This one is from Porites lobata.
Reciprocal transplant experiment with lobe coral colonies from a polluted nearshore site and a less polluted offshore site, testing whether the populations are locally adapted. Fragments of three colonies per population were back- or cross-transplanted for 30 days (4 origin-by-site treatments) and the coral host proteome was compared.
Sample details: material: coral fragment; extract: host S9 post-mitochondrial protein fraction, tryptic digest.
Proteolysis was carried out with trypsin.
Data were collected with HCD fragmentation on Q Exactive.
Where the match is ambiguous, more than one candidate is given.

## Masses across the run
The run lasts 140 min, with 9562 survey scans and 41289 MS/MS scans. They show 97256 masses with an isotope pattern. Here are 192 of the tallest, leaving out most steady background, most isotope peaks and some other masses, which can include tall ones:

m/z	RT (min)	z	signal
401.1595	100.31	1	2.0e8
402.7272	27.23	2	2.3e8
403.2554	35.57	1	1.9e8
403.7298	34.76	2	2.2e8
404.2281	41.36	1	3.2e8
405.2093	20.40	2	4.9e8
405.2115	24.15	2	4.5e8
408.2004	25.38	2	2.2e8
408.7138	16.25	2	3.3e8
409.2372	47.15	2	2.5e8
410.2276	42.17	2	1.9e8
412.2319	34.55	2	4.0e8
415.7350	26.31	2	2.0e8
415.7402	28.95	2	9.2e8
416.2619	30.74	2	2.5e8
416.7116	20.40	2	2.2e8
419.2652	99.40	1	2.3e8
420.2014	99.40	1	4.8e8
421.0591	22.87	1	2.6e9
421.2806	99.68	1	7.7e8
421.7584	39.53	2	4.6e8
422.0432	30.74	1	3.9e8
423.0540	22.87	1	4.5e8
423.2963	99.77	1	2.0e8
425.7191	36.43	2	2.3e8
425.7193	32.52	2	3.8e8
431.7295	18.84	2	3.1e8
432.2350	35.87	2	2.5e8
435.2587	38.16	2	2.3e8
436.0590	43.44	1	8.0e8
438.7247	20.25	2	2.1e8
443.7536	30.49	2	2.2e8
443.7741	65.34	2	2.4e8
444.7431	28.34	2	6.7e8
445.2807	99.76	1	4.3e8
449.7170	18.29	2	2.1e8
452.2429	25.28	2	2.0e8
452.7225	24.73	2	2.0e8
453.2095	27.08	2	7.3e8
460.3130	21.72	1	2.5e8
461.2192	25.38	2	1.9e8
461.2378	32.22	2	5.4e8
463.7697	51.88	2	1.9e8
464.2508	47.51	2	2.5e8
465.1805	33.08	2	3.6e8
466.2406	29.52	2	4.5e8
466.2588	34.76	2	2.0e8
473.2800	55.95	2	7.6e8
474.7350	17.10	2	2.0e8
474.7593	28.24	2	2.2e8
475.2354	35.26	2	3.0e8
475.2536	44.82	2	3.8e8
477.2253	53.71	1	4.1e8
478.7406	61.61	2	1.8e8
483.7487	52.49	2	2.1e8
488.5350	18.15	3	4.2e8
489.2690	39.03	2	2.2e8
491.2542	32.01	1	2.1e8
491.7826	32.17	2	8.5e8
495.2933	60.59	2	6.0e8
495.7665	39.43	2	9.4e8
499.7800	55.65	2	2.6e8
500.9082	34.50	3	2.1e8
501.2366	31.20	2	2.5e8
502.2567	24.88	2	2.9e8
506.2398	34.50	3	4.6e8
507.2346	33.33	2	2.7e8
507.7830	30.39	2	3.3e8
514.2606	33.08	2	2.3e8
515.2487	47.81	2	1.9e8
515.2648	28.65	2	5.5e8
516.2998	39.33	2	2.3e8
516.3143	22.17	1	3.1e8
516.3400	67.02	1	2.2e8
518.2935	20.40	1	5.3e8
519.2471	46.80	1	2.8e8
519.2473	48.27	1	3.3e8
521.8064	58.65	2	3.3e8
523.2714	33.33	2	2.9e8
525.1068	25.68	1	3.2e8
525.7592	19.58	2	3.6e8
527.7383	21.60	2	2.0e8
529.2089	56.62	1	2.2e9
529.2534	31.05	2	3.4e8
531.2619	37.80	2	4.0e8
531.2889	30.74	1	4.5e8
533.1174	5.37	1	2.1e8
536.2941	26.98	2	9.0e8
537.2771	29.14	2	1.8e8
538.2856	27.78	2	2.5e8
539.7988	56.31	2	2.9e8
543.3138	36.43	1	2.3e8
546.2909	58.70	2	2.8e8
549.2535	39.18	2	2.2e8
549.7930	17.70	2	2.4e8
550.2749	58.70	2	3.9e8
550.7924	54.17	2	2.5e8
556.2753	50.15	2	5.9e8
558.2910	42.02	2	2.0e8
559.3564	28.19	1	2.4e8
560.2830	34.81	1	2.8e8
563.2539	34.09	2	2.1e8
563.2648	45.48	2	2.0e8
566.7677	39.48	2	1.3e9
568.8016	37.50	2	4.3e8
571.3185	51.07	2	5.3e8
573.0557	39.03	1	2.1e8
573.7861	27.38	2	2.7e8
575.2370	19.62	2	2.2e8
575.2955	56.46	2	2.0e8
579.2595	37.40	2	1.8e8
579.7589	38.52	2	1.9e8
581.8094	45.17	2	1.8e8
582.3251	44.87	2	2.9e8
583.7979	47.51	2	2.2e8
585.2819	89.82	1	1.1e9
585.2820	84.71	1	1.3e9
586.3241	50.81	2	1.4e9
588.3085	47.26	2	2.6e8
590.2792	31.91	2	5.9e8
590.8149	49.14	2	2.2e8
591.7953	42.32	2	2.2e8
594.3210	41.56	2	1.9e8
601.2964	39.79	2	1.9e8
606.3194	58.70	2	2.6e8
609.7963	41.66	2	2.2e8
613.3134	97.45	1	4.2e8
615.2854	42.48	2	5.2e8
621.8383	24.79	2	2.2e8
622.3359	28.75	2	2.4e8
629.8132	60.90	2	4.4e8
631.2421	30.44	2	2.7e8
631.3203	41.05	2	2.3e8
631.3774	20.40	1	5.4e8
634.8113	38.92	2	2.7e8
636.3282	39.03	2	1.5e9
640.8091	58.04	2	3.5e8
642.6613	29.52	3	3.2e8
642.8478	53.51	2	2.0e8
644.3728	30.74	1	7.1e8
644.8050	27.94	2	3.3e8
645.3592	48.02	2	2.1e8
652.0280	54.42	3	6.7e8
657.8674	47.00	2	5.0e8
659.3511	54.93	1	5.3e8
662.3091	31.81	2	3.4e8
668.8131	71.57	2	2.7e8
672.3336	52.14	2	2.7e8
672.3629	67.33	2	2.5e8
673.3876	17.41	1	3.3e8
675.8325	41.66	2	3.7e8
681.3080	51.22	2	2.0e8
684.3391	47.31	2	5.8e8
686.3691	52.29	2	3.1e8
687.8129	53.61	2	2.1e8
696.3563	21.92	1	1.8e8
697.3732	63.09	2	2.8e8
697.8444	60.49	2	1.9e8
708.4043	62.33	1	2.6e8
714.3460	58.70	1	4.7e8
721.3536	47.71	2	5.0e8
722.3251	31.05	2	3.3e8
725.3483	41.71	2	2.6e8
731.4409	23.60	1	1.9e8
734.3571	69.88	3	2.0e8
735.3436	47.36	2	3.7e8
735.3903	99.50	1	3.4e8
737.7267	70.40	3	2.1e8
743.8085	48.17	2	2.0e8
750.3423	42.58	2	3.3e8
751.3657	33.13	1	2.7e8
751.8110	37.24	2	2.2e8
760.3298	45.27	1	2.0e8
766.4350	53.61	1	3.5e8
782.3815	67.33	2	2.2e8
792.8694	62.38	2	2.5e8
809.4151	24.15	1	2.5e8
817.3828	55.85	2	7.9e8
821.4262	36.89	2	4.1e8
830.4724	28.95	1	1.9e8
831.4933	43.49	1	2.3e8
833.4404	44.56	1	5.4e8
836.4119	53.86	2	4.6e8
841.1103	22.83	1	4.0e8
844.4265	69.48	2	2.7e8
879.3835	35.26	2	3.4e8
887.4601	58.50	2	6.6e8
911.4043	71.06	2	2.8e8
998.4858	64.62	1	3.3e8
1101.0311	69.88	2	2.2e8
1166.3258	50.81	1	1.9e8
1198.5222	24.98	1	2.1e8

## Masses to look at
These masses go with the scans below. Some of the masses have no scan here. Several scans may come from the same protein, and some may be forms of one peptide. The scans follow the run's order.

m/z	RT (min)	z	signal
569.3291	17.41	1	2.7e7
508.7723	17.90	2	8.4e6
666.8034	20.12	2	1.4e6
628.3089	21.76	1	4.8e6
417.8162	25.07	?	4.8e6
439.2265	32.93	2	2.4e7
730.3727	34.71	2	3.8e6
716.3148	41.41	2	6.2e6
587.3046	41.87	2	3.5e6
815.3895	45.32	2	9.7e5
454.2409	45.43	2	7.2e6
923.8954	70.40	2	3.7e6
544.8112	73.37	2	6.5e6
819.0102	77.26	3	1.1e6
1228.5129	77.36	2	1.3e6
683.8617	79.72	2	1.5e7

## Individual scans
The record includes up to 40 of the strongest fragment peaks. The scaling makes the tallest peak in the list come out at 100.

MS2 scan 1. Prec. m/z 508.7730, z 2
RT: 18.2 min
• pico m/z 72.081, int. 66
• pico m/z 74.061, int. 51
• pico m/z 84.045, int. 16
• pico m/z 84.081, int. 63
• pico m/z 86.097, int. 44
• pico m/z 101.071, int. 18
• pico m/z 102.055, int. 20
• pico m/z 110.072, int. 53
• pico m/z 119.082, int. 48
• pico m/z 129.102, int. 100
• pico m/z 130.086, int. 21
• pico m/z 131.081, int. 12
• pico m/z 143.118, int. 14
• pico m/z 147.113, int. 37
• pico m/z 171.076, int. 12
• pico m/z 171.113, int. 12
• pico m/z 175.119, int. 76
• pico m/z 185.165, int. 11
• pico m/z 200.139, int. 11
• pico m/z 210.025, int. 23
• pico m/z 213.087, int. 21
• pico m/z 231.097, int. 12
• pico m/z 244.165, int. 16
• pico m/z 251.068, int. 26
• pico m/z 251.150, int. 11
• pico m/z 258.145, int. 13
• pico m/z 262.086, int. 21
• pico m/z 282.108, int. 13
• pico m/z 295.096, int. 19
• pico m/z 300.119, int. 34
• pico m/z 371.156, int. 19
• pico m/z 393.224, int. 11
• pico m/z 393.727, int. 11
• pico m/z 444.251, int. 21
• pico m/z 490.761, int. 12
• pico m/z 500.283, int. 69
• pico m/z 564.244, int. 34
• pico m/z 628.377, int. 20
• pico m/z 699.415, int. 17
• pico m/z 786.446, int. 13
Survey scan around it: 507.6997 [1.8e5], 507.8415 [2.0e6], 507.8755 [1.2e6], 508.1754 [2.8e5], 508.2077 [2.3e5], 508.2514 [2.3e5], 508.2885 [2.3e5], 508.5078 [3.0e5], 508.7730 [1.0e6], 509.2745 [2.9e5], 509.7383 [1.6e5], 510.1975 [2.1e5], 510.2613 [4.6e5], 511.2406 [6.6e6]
Proposed peptides:
  (+42.01)-STSAKPVER - 0.98
Protein: Uncharacterized protein (PLOB_00018841, A0ABN8NJ09)
Annotation: 72.081 [imm V], 74.061 [imm T], 84.045 [imm E-H2O], 84.081 [imm K-NH3], 102.055 [a1], 175.119 [y1], 213.087 [b2-H2O], 231.097 [b2], 300.119 [b3-H2O], 371.156 [b4-H2O], 393.727 [y7^2+], 444.251 [y8^2+], 500.283 [y4], 628.377 [y5], 699.415 [y6], 786.446 [y7]

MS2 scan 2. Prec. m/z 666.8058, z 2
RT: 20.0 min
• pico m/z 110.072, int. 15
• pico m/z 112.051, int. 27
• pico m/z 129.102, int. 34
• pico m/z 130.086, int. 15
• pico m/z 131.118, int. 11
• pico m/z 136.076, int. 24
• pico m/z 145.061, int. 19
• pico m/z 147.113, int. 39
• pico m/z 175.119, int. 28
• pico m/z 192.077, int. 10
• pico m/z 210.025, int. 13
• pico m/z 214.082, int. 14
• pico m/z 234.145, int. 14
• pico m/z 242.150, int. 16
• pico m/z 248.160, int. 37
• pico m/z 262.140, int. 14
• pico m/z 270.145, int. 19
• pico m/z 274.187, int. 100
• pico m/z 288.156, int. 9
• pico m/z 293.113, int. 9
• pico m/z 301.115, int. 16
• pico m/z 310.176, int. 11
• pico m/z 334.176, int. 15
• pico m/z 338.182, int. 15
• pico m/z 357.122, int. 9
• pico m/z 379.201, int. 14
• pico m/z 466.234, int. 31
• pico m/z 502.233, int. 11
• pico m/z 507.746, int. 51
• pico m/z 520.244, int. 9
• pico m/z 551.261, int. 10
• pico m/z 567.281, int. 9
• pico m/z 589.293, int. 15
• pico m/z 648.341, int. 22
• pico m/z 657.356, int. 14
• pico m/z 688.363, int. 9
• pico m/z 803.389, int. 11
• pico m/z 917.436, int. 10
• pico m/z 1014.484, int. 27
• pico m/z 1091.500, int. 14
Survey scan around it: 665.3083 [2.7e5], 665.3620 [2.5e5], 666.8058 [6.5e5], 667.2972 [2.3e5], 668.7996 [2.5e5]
Proposed peptides:
  SGSSPNDVENQAK - 0.99
Protein: Collagen alpha-3(VI) chain (PLOB_00039417, A0ABN8N162)
Annotation: 129.102 [y1-H2O], 130.086 [y1-NH3], 145.061 [b2], 147.113 [y1], 214.082 [b3-H2O], 301.115 [b4-H2O], 507.746 [y9^2+], 551.261 [y10^2+], 589.293 [y5], 688.363 [y6], 803.389 [y7], 917.436 [y8], 1014.484 [y9]

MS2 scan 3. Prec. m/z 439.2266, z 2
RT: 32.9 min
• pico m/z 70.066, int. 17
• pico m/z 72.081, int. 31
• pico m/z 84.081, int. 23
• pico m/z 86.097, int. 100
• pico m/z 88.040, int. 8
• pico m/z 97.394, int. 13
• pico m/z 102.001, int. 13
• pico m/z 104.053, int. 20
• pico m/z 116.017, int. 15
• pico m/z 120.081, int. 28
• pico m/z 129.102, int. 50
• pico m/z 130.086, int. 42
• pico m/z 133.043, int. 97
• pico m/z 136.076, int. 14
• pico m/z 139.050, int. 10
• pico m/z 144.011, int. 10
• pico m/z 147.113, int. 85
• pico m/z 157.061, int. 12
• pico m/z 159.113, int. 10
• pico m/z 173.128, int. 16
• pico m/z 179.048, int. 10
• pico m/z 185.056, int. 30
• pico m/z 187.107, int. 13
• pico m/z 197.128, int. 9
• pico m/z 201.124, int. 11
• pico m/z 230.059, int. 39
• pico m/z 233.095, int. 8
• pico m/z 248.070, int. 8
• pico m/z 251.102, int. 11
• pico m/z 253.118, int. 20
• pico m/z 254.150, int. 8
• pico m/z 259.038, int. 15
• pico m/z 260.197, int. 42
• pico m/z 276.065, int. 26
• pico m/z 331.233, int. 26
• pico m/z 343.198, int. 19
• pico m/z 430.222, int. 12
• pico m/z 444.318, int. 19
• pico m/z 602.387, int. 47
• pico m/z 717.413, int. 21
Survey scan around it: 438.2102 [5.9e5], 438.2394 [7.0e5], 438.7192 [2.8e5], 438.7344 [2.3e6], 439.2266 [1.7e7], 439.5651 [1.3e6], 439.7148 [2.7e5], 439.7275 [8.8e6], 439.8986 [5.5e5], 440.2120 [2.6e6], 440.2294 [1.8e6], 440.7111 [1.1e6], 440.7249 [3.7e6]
Proposed peptides:
  C(+57.02)DGTLALK - 0.99
Protein: Uncharacterized protein (PLOB_00044706, A0ABN8PKG7)
Annotation: 84.081 [imm K-NH3], 86.097 [imm L/I], 88.040 [imm D], 129.102 [y1-H2O], 130.086 [y1-NH3], 133.043 [a1], 147.113 [y1], 248.070 [a2], 260.197 [y2], 276.065 [b2], 331.233 [y3], 343.198 [GTLA internal], 430.222 [parent-H2O^2+], 444.318 [y4], 602.387 [y6], 717.413 [y7]

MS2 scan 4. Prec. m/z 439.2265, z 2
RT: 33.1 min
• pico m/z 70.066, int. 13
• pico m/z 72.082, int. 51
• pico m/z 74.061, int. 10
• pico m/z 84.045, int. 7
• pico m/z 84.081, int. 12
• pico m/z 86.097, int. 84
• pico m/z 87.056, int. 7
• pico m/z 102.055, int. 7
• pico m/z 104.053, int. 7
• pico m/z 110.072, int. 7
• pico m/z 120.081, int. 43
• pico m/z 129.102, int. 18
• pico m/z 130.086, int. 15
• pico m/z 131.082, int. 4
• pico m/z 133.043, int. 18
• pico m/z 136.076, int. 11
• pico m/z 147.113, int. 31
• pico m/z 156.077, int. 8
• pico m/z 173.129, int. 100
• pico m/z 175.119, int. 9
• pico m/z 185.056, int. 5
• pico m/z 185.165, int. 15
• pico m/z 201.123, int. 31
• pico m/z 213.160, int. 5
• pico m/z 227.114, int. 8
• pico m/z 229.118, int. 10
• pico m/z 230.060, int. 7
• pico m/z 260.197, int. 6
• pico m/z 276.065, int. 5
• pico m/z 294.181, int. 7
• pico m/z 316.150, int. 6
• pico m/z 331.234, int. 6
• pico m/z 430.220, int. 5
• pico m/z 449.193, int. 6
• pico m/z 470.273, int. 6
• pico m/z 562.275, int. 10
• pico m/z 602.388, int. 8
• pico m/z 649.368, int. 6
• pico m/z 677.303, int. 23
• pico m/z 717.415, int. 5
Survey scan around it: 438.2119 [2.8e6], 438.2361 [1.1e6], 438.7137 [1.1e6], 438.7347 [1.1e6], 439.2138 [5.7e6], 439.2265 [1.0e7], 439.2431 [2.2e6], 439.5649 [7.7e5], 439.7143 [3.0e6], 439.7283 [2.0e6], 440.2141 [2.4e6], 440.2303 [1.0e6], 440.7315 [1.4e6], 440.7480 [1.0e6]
The same precursor as scan 3 and at about the same time. Recurring here: that scan's b2, y1, y2, y3, y6 and y7.
Proposed peptides:
  C(+57.02)DGTLALK - 0.99
Protein: Uncharacterized protein (PLOB_00044706, A0ABN8PKG7)
Annotation: 74.061 [imm T], 84.081 [imm K-NH3], 86.097 [imm L/I], 129.102 [y1-H2O], 130.086 [y1-NH3], 133.043 [a1], 147.113 [y1], 260.197 [y2], 276.065 [b2], 331.234 [y3], 430.220 [parent-H2O^2+], 602.388 [y6], 717.415 [y7]

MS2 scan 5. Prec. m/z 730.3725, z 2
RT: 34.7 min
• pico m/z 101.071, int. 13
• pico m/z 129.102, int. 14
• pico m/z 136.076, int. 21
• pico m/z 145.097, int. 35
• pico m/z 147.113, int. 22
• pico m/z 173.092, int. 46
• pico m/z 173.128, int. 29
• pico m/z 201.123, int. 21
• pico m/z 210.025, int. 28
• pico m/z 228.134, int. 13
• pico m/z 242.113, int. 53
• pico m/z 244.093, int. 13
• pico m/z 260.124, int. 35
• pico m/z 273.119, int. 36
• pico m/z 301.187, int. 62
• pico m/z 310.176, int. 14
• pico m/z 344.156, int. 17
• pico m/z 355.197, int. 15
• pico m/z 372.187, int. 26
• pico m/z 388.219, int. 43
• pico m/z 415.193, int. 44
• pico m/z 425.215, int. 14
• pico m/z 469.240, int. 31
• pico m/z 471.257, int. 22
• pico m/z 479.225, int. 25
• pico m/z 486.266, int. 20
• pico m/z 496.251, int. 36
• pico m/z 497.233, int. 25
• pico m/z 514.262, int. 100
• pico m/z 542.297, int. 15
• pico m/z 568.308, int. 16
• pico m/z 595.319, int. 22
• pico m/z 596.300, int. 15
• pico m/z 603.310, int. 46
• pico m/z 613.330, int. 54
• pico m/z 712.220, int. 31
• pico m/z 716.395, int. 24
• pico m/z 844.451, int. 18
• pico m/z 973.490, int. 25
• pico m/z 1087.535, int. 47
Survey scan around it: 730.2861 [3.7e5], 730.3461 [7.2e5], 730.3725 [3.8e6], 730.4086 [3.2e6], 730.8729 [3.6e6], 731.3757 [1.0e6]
Proposed peptides:
  TASINEQLSQSPGK - 0.99
Protein: peptidylprolyl isomerase (PLOB_00018907, A0ABN8NJA6)
Annotation: 101.071 [imm Q], 129.102 [y1-H2O], 145.097 [a2], 147.113 [y1], 173.092 [b2], 173.128 [SI-CO internal], 201.123 [SI internal], 228.134 [IN internal], 242.113 [b3-H2O], 244.093 [NE internal], 260.124 [b3], 301.187 [y3], 355.197 [b4-H2O], 388.219 [y4], 469.240 [b5-H2O], 603.310 [y6], 716.395 [y7], 844.451 [y8], 973.490 [y9], 1087.535 [y10]

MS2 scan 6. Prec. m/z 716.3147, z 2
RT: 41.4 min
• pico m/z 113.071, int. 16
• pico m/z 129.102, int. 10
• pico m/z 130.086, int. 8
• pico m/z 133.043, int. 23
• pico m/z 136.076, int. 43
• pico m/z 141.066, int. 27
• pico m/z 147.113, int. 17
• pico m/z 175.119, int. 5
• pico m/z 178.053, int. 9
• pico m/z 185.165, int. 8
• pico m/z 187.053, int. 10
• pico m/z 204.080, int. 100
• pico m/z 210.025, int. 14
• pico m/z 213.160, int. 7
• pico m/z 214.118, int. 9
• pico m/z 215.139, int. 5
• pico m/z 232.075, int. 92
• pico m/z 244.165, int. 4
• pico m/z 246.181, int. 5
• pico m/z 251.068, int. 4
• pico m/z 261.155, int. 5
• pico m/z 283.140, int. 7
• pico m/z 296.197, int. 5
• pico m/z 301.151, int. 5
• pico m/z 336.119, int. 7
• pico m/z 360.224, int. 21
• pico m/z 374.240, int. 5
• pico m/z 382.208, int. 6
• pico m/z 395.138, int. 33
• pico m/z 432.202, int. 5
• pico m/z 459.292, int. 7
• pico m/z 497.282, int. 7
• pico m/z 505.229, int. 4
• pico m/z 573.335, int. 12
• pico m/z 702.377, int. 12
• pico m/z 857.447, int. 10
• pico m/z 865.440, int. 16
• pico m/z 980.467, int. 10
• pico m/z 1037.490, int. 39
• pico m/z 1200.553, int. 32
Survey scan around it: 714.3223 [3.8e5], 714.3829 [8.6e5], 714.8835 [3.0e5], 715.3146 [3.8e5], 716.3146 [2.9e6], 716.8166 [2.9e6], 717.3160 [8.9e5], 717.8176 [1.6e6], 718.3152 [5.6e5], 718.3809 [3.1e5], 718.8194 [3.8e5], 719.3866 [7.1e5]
Proposed peptides:
  C(+57.02)AYGDYENVNVK - 0.99
Protein: Phosphatidylethanolamine-binding protein (PLOB_00016099, A0ABN8MQS5)
Annotation: 129.102 [y1-H2O], 130.086 [y1-NH3], 133.043 [a1], 136.076 [imm Y], 147.113 [y1], 204.080 [a2], 214.118 [NV internal], 232.075 [b2], 246.181 [y2], 336.119 [YGD internal], 360.224 [y3], 395.138 [b3], 459.292 [y4], 573.335 [y5], 702.377 [y6], 865.440 [y7], 980.467 [y8], 1037.490 [y9], 1200.553 [y10]

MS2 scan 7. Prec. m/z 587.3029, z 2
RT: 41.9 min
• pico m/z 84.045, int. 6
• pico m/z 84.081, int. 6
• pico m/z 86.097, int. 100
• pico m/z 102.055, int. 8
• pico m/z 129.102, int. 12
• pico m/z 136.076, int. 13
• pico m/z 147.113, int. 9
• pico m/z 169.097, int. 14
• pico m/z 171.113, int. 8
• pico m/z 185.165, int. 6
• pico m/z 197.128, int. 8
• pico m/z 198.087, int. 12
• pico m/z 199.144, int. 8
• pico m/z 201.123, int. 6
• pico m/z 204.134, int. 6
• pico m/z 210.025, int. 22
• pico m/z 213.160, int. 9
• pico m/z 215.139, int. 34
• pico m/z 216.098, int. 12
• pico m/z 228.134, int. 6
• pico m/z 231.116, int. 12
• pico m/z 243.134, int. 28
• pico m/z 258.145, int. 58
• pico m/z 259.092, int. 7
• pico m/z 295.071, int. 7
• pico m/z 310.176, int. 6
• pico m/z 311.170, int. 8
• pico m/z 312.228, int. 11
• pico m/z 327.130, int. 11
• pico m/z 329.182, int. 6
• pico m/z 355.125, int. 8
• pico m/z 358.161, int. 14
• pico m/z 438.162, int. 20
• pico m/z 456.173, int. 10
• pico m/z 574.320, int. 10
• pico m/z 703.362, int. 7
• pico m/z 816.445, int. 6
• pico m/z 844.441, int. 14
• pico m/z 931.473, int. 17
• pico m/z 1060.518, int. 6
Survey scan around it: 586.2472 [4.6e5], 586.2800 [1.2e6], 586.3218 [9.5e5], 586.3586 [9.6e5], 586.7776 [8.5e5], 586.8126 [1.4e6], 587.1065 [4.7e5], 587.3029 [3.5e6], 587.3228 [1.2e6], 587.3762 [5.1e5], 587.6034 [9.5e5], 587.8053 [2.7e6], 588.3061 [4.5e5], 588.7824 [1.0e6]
Proposed peptides:
  IEDLEGIQEK - 0.99
Protein: peptidylprolyl isomerase (PLOB_00018907, A0ABN8NJA6)
Annotation: 84.045 [imm E-H2O], 84.081 [imm K-NH3], 86.097 [imm L/I], 102.055 [imm E], 129.102 [y1-H2O], 147.113 [y1], 171.113 [GI internal], 215.139 [a2], 243.134 [b2], 258.145 [y2-H2O], 358.161 [b3], 574.320 [y5], 703.362 [y6], 816.445 [y7], 931.473 [y8], 1060.518 [y9]

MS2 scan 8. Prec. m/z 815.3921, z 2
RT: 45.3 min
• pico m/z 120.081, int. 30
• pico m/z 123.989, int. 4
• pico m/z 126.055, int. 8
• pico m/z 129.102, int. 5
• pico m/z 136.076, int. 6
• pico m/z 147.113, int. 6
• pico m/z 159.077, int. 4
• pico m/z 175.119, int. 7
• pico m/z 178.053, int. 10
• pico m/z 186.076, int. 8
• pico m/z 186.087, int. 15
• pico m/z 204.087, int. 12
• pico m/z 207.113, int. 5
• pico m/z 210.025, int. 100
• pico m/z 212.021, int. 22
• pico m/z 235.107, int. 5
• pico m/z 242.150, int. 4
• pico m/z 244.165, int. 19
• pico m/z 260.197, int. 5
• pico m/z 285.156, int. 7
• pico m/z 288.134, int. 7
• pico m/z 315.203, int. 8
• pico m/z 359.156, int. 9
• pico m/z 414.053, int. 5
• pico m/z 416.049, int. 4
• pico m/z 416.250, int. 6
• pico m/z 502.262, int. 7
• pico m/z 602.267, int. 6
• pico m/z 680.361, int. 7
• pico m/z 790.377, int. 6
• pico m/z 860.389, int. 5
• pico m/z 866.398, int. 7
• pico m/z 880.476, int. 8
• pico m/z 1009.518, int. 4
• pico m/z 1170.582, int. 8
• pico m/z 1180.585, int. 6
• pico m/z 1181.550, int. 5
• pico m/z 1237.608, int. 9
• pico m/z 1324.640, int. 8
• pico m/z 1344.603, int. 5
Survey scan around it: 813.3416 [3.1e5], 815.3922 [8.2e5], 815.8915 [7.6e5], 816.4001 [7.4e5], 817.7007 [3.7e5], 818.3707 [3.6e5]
Proposed peptides:
  ASFSGGNESLTYTAPK - 0.99
Protein: peptidylprolyl isomerase (PLOB_00018907, A0ABN8NJA6)
Annotation: 120.081 [imm F], 129.102 [y1-H2O], 136.076 [imm Y], 147.113 [y1], 159.077 [b2], 244.165 [y2], 288.134 [b3-H2O], 315.203 [y3], 416.250 [y4], 680.361 [y6], 880.476 [y8], 1009.518 [y9], 1180.585 [y11], 1237.608 [y12], 1324.640 [y13]

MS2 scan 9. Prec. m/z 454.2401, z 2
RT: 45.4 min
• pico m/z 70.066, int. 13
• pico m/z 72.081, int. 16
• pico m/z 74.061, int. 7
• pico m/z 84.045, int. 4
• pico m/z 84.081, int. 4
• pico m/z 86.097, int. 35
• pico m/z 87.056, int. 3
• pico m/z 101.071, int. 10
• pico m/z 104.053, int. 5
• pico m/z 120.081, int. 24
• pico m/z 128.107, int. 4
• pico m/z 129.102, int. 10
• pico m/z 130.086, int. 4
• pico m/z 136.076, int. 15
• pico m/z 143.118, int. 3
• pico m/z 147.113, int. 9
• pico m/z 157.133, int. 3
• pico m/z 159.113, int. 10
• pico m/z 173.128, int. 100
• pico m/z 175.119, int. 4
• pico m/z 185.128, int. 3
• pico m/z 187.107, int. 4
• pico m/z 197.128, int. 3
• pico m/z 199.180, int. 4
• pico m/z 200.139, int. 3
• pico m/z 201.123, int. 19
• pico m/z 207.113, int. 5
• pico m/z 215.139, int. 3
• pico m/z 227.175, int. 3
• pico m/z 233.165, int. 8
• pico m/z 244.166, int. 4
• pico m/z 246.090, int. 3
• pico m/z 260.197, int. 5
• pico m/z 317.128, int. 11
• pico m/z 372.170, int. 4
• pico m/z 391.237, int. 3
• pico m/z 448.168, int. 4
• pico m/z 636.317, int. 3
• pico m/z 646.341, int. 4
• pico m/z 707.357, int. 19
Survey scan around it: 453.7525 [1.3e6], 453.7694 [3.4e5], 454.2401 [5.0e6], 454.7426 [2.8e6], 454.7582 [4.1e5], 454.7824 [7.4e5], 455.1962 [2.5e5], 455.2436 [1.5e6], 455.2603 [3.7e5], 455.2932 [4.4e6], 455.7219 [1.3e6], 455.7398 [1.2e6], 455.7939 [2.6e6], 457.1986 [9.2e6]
Proposed peptides:
  TVAMNMLK - 0.99
Protein: Phosphatidylethanolamine-binding protein (PLOB_00016099, A0ABN8MQS5)
Annotation: 72.081 [imm V], 74.061 [a1], 84.081 [imm K-NH3], 86.097 [imm L/I], 87.056 [imm N], 104.053 [imm M], 129.102 [y1-H2O], 130.086 [y1-NH3], 147.113 [y1], 173.128 [a2], 201.123 [b2], 244.166 [a3], 246.090 [MN internal], 260.197 [y2], 317.128 [AMN internal], 391.237 [y3], 448.168 [AMNM internal], 636.317 [y5], 707.357 [y6]

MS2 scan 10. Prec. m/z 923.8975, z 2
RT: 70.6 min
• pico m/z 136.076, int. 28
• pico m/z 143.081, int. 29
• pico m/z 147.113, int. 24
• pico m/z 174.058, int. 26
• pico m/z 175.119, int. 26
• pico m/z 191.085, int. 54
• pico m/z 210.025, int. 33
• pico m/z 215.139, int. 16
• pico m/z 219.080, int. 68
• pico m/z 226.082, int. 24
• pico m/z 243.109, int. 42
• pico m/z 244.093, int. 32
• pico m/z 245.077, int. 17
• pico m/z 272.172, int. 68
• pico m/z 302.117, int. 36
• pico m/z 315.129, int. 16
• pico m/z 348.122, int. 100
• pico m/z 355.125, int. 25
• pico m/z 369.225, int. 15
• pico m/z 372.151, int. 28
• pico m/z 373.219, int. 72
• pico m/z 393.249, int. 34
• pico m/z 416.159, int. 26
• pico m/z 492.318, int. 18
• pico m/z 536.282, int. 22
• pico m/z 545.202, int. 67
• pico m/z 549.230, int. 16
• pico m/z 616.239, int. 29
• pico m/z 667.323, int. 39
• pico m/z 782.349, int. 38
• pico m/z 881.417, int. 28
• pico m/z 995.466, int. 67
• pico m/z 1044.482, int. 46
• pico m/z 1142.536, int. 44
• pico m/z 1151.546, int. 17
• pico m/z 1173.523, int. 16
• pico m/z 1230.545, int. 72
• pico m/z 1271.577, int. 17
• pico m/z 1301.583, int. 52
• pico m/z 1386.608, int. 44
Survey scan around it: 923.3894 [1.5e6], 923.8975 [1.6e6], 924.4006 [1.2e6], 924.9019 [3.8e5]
Proposed peptides:
  SMEIDEFGDDTDVFVK - 0.90
Protein: Uncharacterized protein (PLOB_00044706, A0ABN8PKG7)
Annotation: 147.113 [y1], 191.085 [a2], 219.080 [b2], 348.122 [b3], 393.249 [y3], 492.318 [y4], 995.466 [y9], 1142.536 [y10], 1271.577 [y11], 1386.608 [y12]

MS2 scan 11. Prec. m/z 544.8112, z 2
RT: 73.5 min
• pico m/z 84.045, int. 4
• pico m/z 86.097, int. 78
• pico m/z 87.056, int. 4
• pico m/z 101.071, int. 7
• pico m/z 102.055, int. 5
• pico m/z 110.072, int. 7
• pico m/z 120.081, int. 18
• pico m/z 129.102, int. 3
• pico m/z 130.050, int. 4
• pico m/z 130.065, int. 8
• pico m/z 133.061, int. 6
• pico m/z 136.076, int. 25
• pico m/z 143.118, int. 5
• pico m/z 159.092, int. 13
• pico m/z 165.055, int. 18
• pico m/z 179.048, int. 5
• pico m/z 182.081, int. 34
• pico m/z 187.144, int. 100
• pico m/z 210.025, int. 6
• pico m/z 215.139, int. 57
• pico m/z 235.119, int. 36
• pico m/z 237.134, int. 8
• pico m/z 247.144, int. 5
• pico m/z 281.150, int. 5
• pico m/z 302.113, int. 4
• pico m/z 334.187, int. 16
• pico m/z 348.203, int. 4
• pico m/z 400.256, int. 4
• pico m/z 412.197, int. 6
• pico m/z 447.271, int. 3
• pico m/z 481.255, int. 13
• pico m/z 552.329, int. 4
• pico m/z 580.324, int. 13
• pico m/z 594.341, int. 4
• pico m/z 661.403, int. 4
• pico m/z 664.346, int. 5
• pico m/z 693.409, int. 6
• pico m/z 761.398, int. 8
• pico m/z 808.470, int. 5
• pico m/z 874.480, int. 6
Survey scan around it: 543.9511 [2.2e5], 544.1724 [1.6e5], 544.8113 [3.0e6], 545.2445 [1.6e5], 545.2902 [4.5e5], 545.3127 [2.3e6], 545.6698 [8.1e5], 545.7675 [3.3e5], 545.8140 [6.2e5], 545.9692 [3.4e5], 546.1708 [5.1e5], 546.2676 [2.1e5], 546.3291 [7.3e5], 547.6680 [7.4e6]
Proposed peptides:
  TLIPHVFVY - 0.99
Protein: Uncharacterized protein (PLOB_00044706, A0ABN8PKG7)
Annotation: 86.097 [imm L/I], 110.072 [imm H], 120.081 [imm F], 136.076 [imm Y], 182.081 [y1], 187.144 [a2], 215.139 [b2], 235.119 [PH internal], 237.134 [HV internal], 247.144 [VF internal], 281.150 [y2], 334.187 [PHV internal], 348.203 [IPH internal], 447.271 [IPHV internal], 481.255 [PHVF internal], 580.324 [PHVFV internal], 661.403 [b6], 664.346 [y5], 761.398 [y6], 808.470 [b7], 874.480 [y7]

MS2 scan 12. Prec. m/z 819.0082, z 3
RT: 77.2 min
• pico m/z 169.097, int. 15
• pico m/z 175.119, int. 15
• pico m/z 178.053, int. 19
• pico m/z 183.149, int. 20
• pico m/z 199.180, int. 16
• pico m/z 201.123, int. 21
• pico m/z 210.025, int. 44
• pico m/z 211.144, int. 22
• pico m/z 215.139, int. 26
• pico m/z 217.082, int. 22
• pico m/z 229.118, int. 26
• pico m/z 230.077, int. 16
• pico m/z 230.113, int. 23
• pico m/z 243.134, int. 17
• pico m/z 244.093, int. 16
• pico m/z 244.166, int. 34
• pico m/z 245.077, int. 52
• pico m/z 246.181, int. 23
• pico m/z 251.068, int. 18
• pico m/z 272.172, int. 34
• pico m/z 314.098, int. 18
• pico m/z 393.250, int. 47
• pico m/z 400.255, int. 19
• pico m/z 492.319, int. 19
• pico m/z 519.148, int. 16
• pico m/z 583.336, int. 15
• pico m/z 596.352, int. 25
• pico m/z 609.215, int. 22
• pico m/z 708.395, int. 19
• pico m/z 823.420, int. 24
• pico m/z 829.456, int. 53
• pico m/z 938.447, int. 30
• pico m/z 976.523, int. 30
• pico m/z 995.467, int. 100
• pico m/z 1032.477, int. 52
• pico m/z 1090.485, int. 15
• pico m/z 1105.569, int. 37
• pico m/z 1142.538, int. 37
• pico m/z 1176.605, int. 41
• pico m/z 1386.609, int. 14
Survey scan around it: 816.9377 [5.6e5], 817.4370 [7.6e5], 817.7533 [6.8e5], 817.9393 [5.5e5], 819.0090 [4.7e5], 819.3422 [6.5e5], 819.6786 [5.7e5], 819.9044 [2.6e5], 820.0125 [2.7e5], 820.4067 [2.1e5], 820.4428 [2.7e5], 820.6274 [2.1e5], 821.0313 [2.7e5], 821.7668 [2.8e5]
Compared with scan 10, this peptide measures about 608.22 Da heavier. Shared peaks include scan 10's y3, y4, y9, y10 and y12.
Proposed peptides:
  DSENYSMEIDEFGDDTDVFVK - 0.99
Protein: Uncharacterized protein (PLOB_00044706, A0ABN8PKG7)
Annotation: 246.181 [y2], 314.098 [b3-H2O], 393.250 [y3], 492.319 [y4], 609.215 [b5], 708.395 [y6], 823.420 [y7], 938.447 [y8], 995.467 [y9], 1142.538 [y10], 1386.609 [y12]

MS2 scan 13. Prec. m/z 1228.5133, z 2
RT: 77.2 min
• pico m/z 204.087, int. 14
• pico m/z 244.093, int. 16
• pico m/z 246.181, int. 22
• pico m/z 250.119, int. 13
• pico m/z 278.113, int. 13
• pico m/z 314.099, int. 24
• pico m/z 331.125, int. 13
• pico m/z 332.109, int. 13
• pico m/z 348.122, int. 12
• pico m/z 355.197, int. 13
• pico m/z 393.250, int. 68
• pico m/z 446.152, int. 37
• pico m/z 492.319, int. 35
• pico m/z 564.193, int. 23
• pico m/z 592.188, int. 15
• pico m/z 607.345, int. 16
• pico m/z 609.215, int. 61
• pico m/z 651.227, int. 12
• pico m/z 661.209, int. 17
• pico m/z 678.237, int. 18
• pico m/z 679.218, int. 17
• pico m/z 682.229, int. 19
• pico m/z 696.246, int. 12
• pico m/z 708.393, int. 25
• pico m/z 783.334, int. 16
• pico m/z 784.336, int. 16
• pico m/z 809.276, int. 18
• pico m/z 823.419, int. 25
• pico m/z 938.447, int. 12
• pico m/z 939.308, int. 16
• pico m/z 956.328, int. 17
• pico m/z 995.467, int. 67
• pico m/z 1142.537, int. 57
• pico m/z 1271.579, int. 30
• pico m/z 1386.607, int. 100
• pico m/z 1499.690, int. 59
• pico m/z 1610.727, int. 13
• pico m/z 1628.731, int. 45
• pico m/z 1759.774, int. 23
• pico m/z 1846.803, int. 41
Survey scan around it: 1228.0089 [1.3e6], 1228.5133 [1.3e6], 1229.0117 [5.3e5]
Proposed peptides:
  DSENYSMEIDEFGDDTDVFVK via the M+1 peak - 0.99
Protein: Uncharacterized protein (PLOB_00044706, A0ABN8PKG7)
Annotation: 244.093 [EN internal], 246.181 [y2], 250.119 [NY-CO internal], 278.113 [NY internal], 314.099 [b3-H2O], 331.125 [SEN internal], 332.109 [b3], 348.122 [SME internal], 393.250 [y3], 446.152 [b4], 492.319 [y4], 592.188 [b5-NH3], 607.345 [y5], 609.215 [b5], 678.237 [b6-H2O], 679.218 [b6-NH3], 696.246 [b6], 708.393 [y6], 809.276 [b7-H2O], 823.419 [y7], 938.447 [y8], 939.308 [b8-NH3], 956.328 [b8], 995.467 [y9], 1142.537 [y10], 1271.579 [y11], 1386.607 [y12], 1499.690 [y13], 1610.727 [y14-H2O], 1628.731 [y14], 1759.774 [y15], 1846.803 [y16]

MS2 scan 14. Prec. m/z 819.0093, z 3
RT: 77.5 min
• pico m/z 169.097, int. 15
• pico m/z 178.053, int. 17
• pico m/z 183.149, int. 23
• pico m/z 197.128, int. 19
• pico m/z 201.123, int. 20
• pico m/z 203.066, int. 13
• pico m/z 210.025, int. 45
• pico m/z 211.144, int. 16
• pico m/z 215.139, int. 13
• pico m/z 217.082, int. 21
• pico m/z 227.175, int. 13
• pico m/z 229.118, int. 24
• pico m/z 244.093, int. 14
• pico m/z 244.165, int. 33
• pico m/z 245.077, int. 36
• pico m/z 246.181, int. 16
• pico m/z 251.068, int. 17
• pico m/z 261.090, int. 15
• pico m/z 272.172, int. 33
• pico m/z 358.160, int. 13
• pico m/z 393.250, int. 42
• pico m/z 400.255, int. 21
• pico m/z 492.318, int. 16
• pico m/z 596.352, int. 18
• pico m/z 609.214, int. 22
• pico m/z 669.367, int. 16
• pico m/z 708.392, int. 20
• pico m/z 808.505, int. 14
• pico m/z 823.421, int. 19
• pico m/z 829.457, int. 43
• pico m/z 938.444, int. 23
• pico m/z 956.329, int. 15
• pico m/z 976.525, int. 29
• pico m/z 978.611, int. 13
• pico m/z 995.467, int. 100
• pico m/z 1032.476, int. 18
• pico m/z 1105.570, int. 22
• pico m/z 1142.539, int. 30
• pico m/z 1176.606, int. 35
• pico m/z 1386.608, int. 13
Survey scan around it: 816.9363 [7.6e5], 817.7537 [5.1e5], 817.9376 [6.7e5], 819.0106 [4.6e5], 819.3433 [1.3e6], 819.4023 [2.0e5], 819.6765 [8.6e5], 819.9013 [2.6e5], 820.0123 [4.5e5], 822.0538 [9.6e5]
Same precursor as scan 12 and at about the same time. Recurring here: scan 12's y3, y4, y6, y7, y8, y9, y10 and y12.
Proposed peptides:
  DSENYSMEIDEFGDDTDVFVK - 0.99
Protein: Uncharacterized protein (PLOB_00044706, A0ABN8PKG7)
Annotation: 197.128 [y3^2+], 203.066 [b2], 246.181 [y2], 358.160 [EID internal], 393.250 [y3], 492.318 [y4], 609.214 [b5], 708.392 [y6], 823.421 [y7], 938.444 [y8], 956.329 [b8], 995.467 [y9], 1142.539 [y10], 1386.608 [y12]

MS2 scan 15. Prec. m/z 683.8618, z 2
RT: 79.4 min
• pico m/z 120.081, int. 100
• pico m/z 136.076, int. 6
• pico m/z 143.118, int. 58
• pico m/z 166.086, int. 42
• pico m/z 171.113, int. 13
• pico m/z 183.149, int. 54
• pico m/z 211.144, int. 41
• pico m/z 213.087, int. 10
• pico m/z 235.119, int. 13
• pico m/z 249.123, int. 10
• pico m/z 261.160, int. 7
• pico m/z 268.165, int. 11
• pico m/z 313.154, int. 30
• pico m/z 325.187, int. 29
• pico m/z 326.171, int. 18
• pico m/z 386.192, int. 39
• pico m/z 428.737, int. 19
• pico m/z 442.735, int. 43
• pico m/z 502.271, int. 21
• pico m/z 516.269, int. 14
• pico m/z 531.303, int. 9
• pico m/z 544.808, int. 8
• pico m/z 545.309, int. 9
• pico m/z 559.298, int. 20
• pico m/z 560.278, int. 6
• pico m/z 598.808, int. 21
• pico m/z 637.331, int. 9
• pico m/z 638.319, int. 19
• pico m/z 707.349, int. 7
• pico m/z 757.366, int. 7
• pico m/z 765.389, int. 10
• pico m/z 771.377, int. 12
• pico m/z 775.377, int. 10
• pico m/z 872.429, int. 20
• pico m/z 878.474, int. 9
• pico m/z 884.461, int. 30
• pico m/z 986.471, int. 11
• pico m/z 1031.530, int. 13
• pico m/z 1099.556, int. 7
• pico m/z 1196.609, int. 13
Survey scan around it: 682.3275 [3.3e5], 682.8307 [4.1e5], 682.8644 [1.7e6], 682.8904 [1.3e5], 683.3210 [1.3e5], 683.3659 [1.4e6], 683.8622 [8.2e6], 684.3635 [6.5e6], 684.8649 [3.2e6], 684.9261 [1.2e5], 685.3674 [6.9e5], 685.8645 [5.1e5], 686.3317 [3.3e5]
Proposed peptides:
  GLPLNPHPDIFF - 0.99
Protein: Uncharacterized protein (PLOB_00044706, A0ABN8PKG7)
Annotation: 120.081 [imm F], 143.118 [a2], 166.086 [y1], 171.113 [b2], 183.149 [LP-CO internal], 211.144 [LP internal], 213.087 [PD internal], 235.119 [PH internal], 261.160 [IF internal], 268.165 [b3], 313.154 [y2], 325.187 [PLN internal], 326.171 [PDI internal], 559.298 [PLNPH internal], 560.278 [PHPDI internal], 598.808 [y10^2+], 638.319 [y5], 707.349 [PHPDIF internal], 757.366 [y6-H2O], 775.377 [y6], 872.429 [y7], 986.471 [y8], 1099.556 [y9], 1196.609 [y10]

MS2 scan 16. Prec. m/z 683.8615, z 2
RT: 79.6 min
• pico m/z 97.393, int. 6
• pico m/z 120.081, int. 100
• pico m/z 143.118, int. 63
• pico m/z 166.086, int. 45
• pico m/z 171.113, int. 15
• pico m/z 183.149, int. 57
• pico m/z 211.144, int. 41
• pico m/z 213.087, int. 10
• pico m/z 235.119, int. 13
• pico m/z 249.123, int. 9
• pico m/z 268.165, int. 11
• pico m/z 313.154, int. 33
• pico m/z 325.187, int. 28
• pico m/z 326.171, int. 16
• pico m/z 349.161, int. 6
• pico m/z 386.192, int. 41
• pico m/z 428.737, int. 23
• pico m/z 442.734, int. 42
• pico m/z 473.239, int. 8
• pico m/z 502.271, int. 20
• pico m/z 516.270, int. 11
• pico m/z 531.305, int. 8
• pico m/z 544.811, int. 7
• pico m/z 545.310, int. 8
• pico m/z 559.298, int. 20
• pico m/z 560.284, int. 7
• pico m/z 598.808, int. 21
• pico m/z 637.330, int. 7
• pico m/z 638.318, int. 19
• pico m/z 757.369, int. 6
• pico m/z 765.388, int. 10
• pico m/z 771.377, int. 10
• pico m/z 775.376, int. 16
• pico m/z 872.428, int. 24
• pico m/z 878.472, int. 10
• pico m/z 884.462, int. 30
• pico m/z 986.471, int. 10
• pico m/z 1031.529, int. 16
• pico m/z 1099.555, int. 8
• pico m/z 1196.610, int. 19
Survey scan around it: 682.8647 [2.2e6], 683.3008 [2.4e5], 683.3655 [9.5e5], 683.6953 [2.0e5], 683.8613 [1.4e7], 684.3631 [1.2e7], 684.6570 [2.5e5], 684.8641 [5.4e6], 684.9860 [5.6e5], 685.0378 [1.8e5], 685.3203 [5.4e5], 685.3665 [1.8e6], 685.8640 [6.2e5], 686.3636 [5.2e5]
The same precursor as scan 15 and at about the same time. The peaks in common include scan 15's y2, y5, y6, y7, y8, y9, y10 and y10^2+.
Proposed peptides:
  GLPLNPHPDIFF - 0.99
Protein: Uncharacterized protein (PLOB_00044706, A0ABN8PKG7)
Annotation: 120.081 [imm F], 143.118 [a2], 166.086 [y1], 171.113 [b2], 183.149 [LP-CO internal], 211.144 [LP internal], 213.087 [PD internal], 235.119 [PH internal], 268.165 [b3], 313.154 [y2], 325.187 [PLN internal], 326.171 [PDI internal], 349.161 [NPH internal], 473.239 [PDIF internal], 559.298 [PLNPH internal], 560.284 [PHPDI internal], 598.808 [y10^2+], 638.318 [y5], 757.369 [y6-H2O], 775.376 [y6], 872.428 [y7], 986.471 [y8], 1099.555 [y9], 1196.610 [y10]

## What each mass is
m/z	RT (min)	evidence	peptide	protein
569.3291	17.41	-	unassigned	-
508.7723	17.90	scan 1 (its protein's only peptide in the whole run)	(+42.01)-STSAKPVER	Uncharacterized protein (A0ABN8NJ09) (rests on one peptide)
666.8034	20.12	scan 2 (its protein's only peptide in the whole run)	SGSSPNDVENQAK	Collagen alpha-3(VI) chain (A0ABN8N162) (rests on one peptide)
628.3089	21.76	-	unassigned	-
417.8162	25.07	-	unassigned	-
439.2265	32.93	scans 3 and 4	C(+57.02)DGTLALK	Uncharacterized protein (A0ABN8PKG7)
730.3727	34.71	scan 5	TASINEQLSQSPGK	peptidylprolyl isomerase (A0ABN8NJA6)
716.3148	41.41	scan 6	C(+57.02)AYGDYENVNVK	Phosphatidylethanolamine-binding protein (A0ABN8MQS5)
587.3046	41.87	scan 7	IEDLEGIQEK	peptidylprolyl isomerase (A0ABN8NJA6)
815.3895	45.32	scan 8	ASFSGGNESLTYTAPK	peptidylprolyl isomerase (A0ABN8NJA6)
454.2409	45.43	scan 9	TVAMNMLK	Phosphatidylethanolamine-binding protein (A0ABN8MQS5)
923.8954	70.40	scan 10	SMEIDEFGDDTDVFVK	Uncharacterized protein (A0ABN8PKG7)
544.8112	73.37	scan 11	TLIPHVFVY	Uncharacterized protein (A0ABN8PKG7)
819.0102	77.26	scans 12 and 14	DSENYSMEIDEFGDDTDVFVK	Uncharacterized protein (A0ABN8PKG7)
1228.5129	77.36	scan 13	DSENYSMEIDEFGDDTDVFVK via the M+1 peak	Uncharacterized protein (A0ABN8PKG7)
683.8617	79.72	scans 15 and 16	GLPLNPHPDIFF	Uncharacterized protein (A0ABN8PKG7)

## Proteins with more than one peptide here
- Scans 3, 4, 10, 11, 12, 13, 14, 15 and 16: 5 peptides of Uncharacterized protein (PLOB_00044706, A0ABN8PKG7). These scans cover residues 60-68, 75-95, 152-159 and 167-178 of its 183 residues.
- Scans 5, 7 and 8: 3 peptides of peptidylprolyl isomerase (PLOB_00018907, A0ABN8NJA6). These scans cover residues 173-188, 479-492 and 1045-1054 of its 1226 residues.
- Scans 6 and 9: 2 peptides of Phosphatidylethanolamine-binding protein (PLOB_00016099, A0ABN8MQS5). These scans cover residues 43-54 and 203-210 of its 213 residues.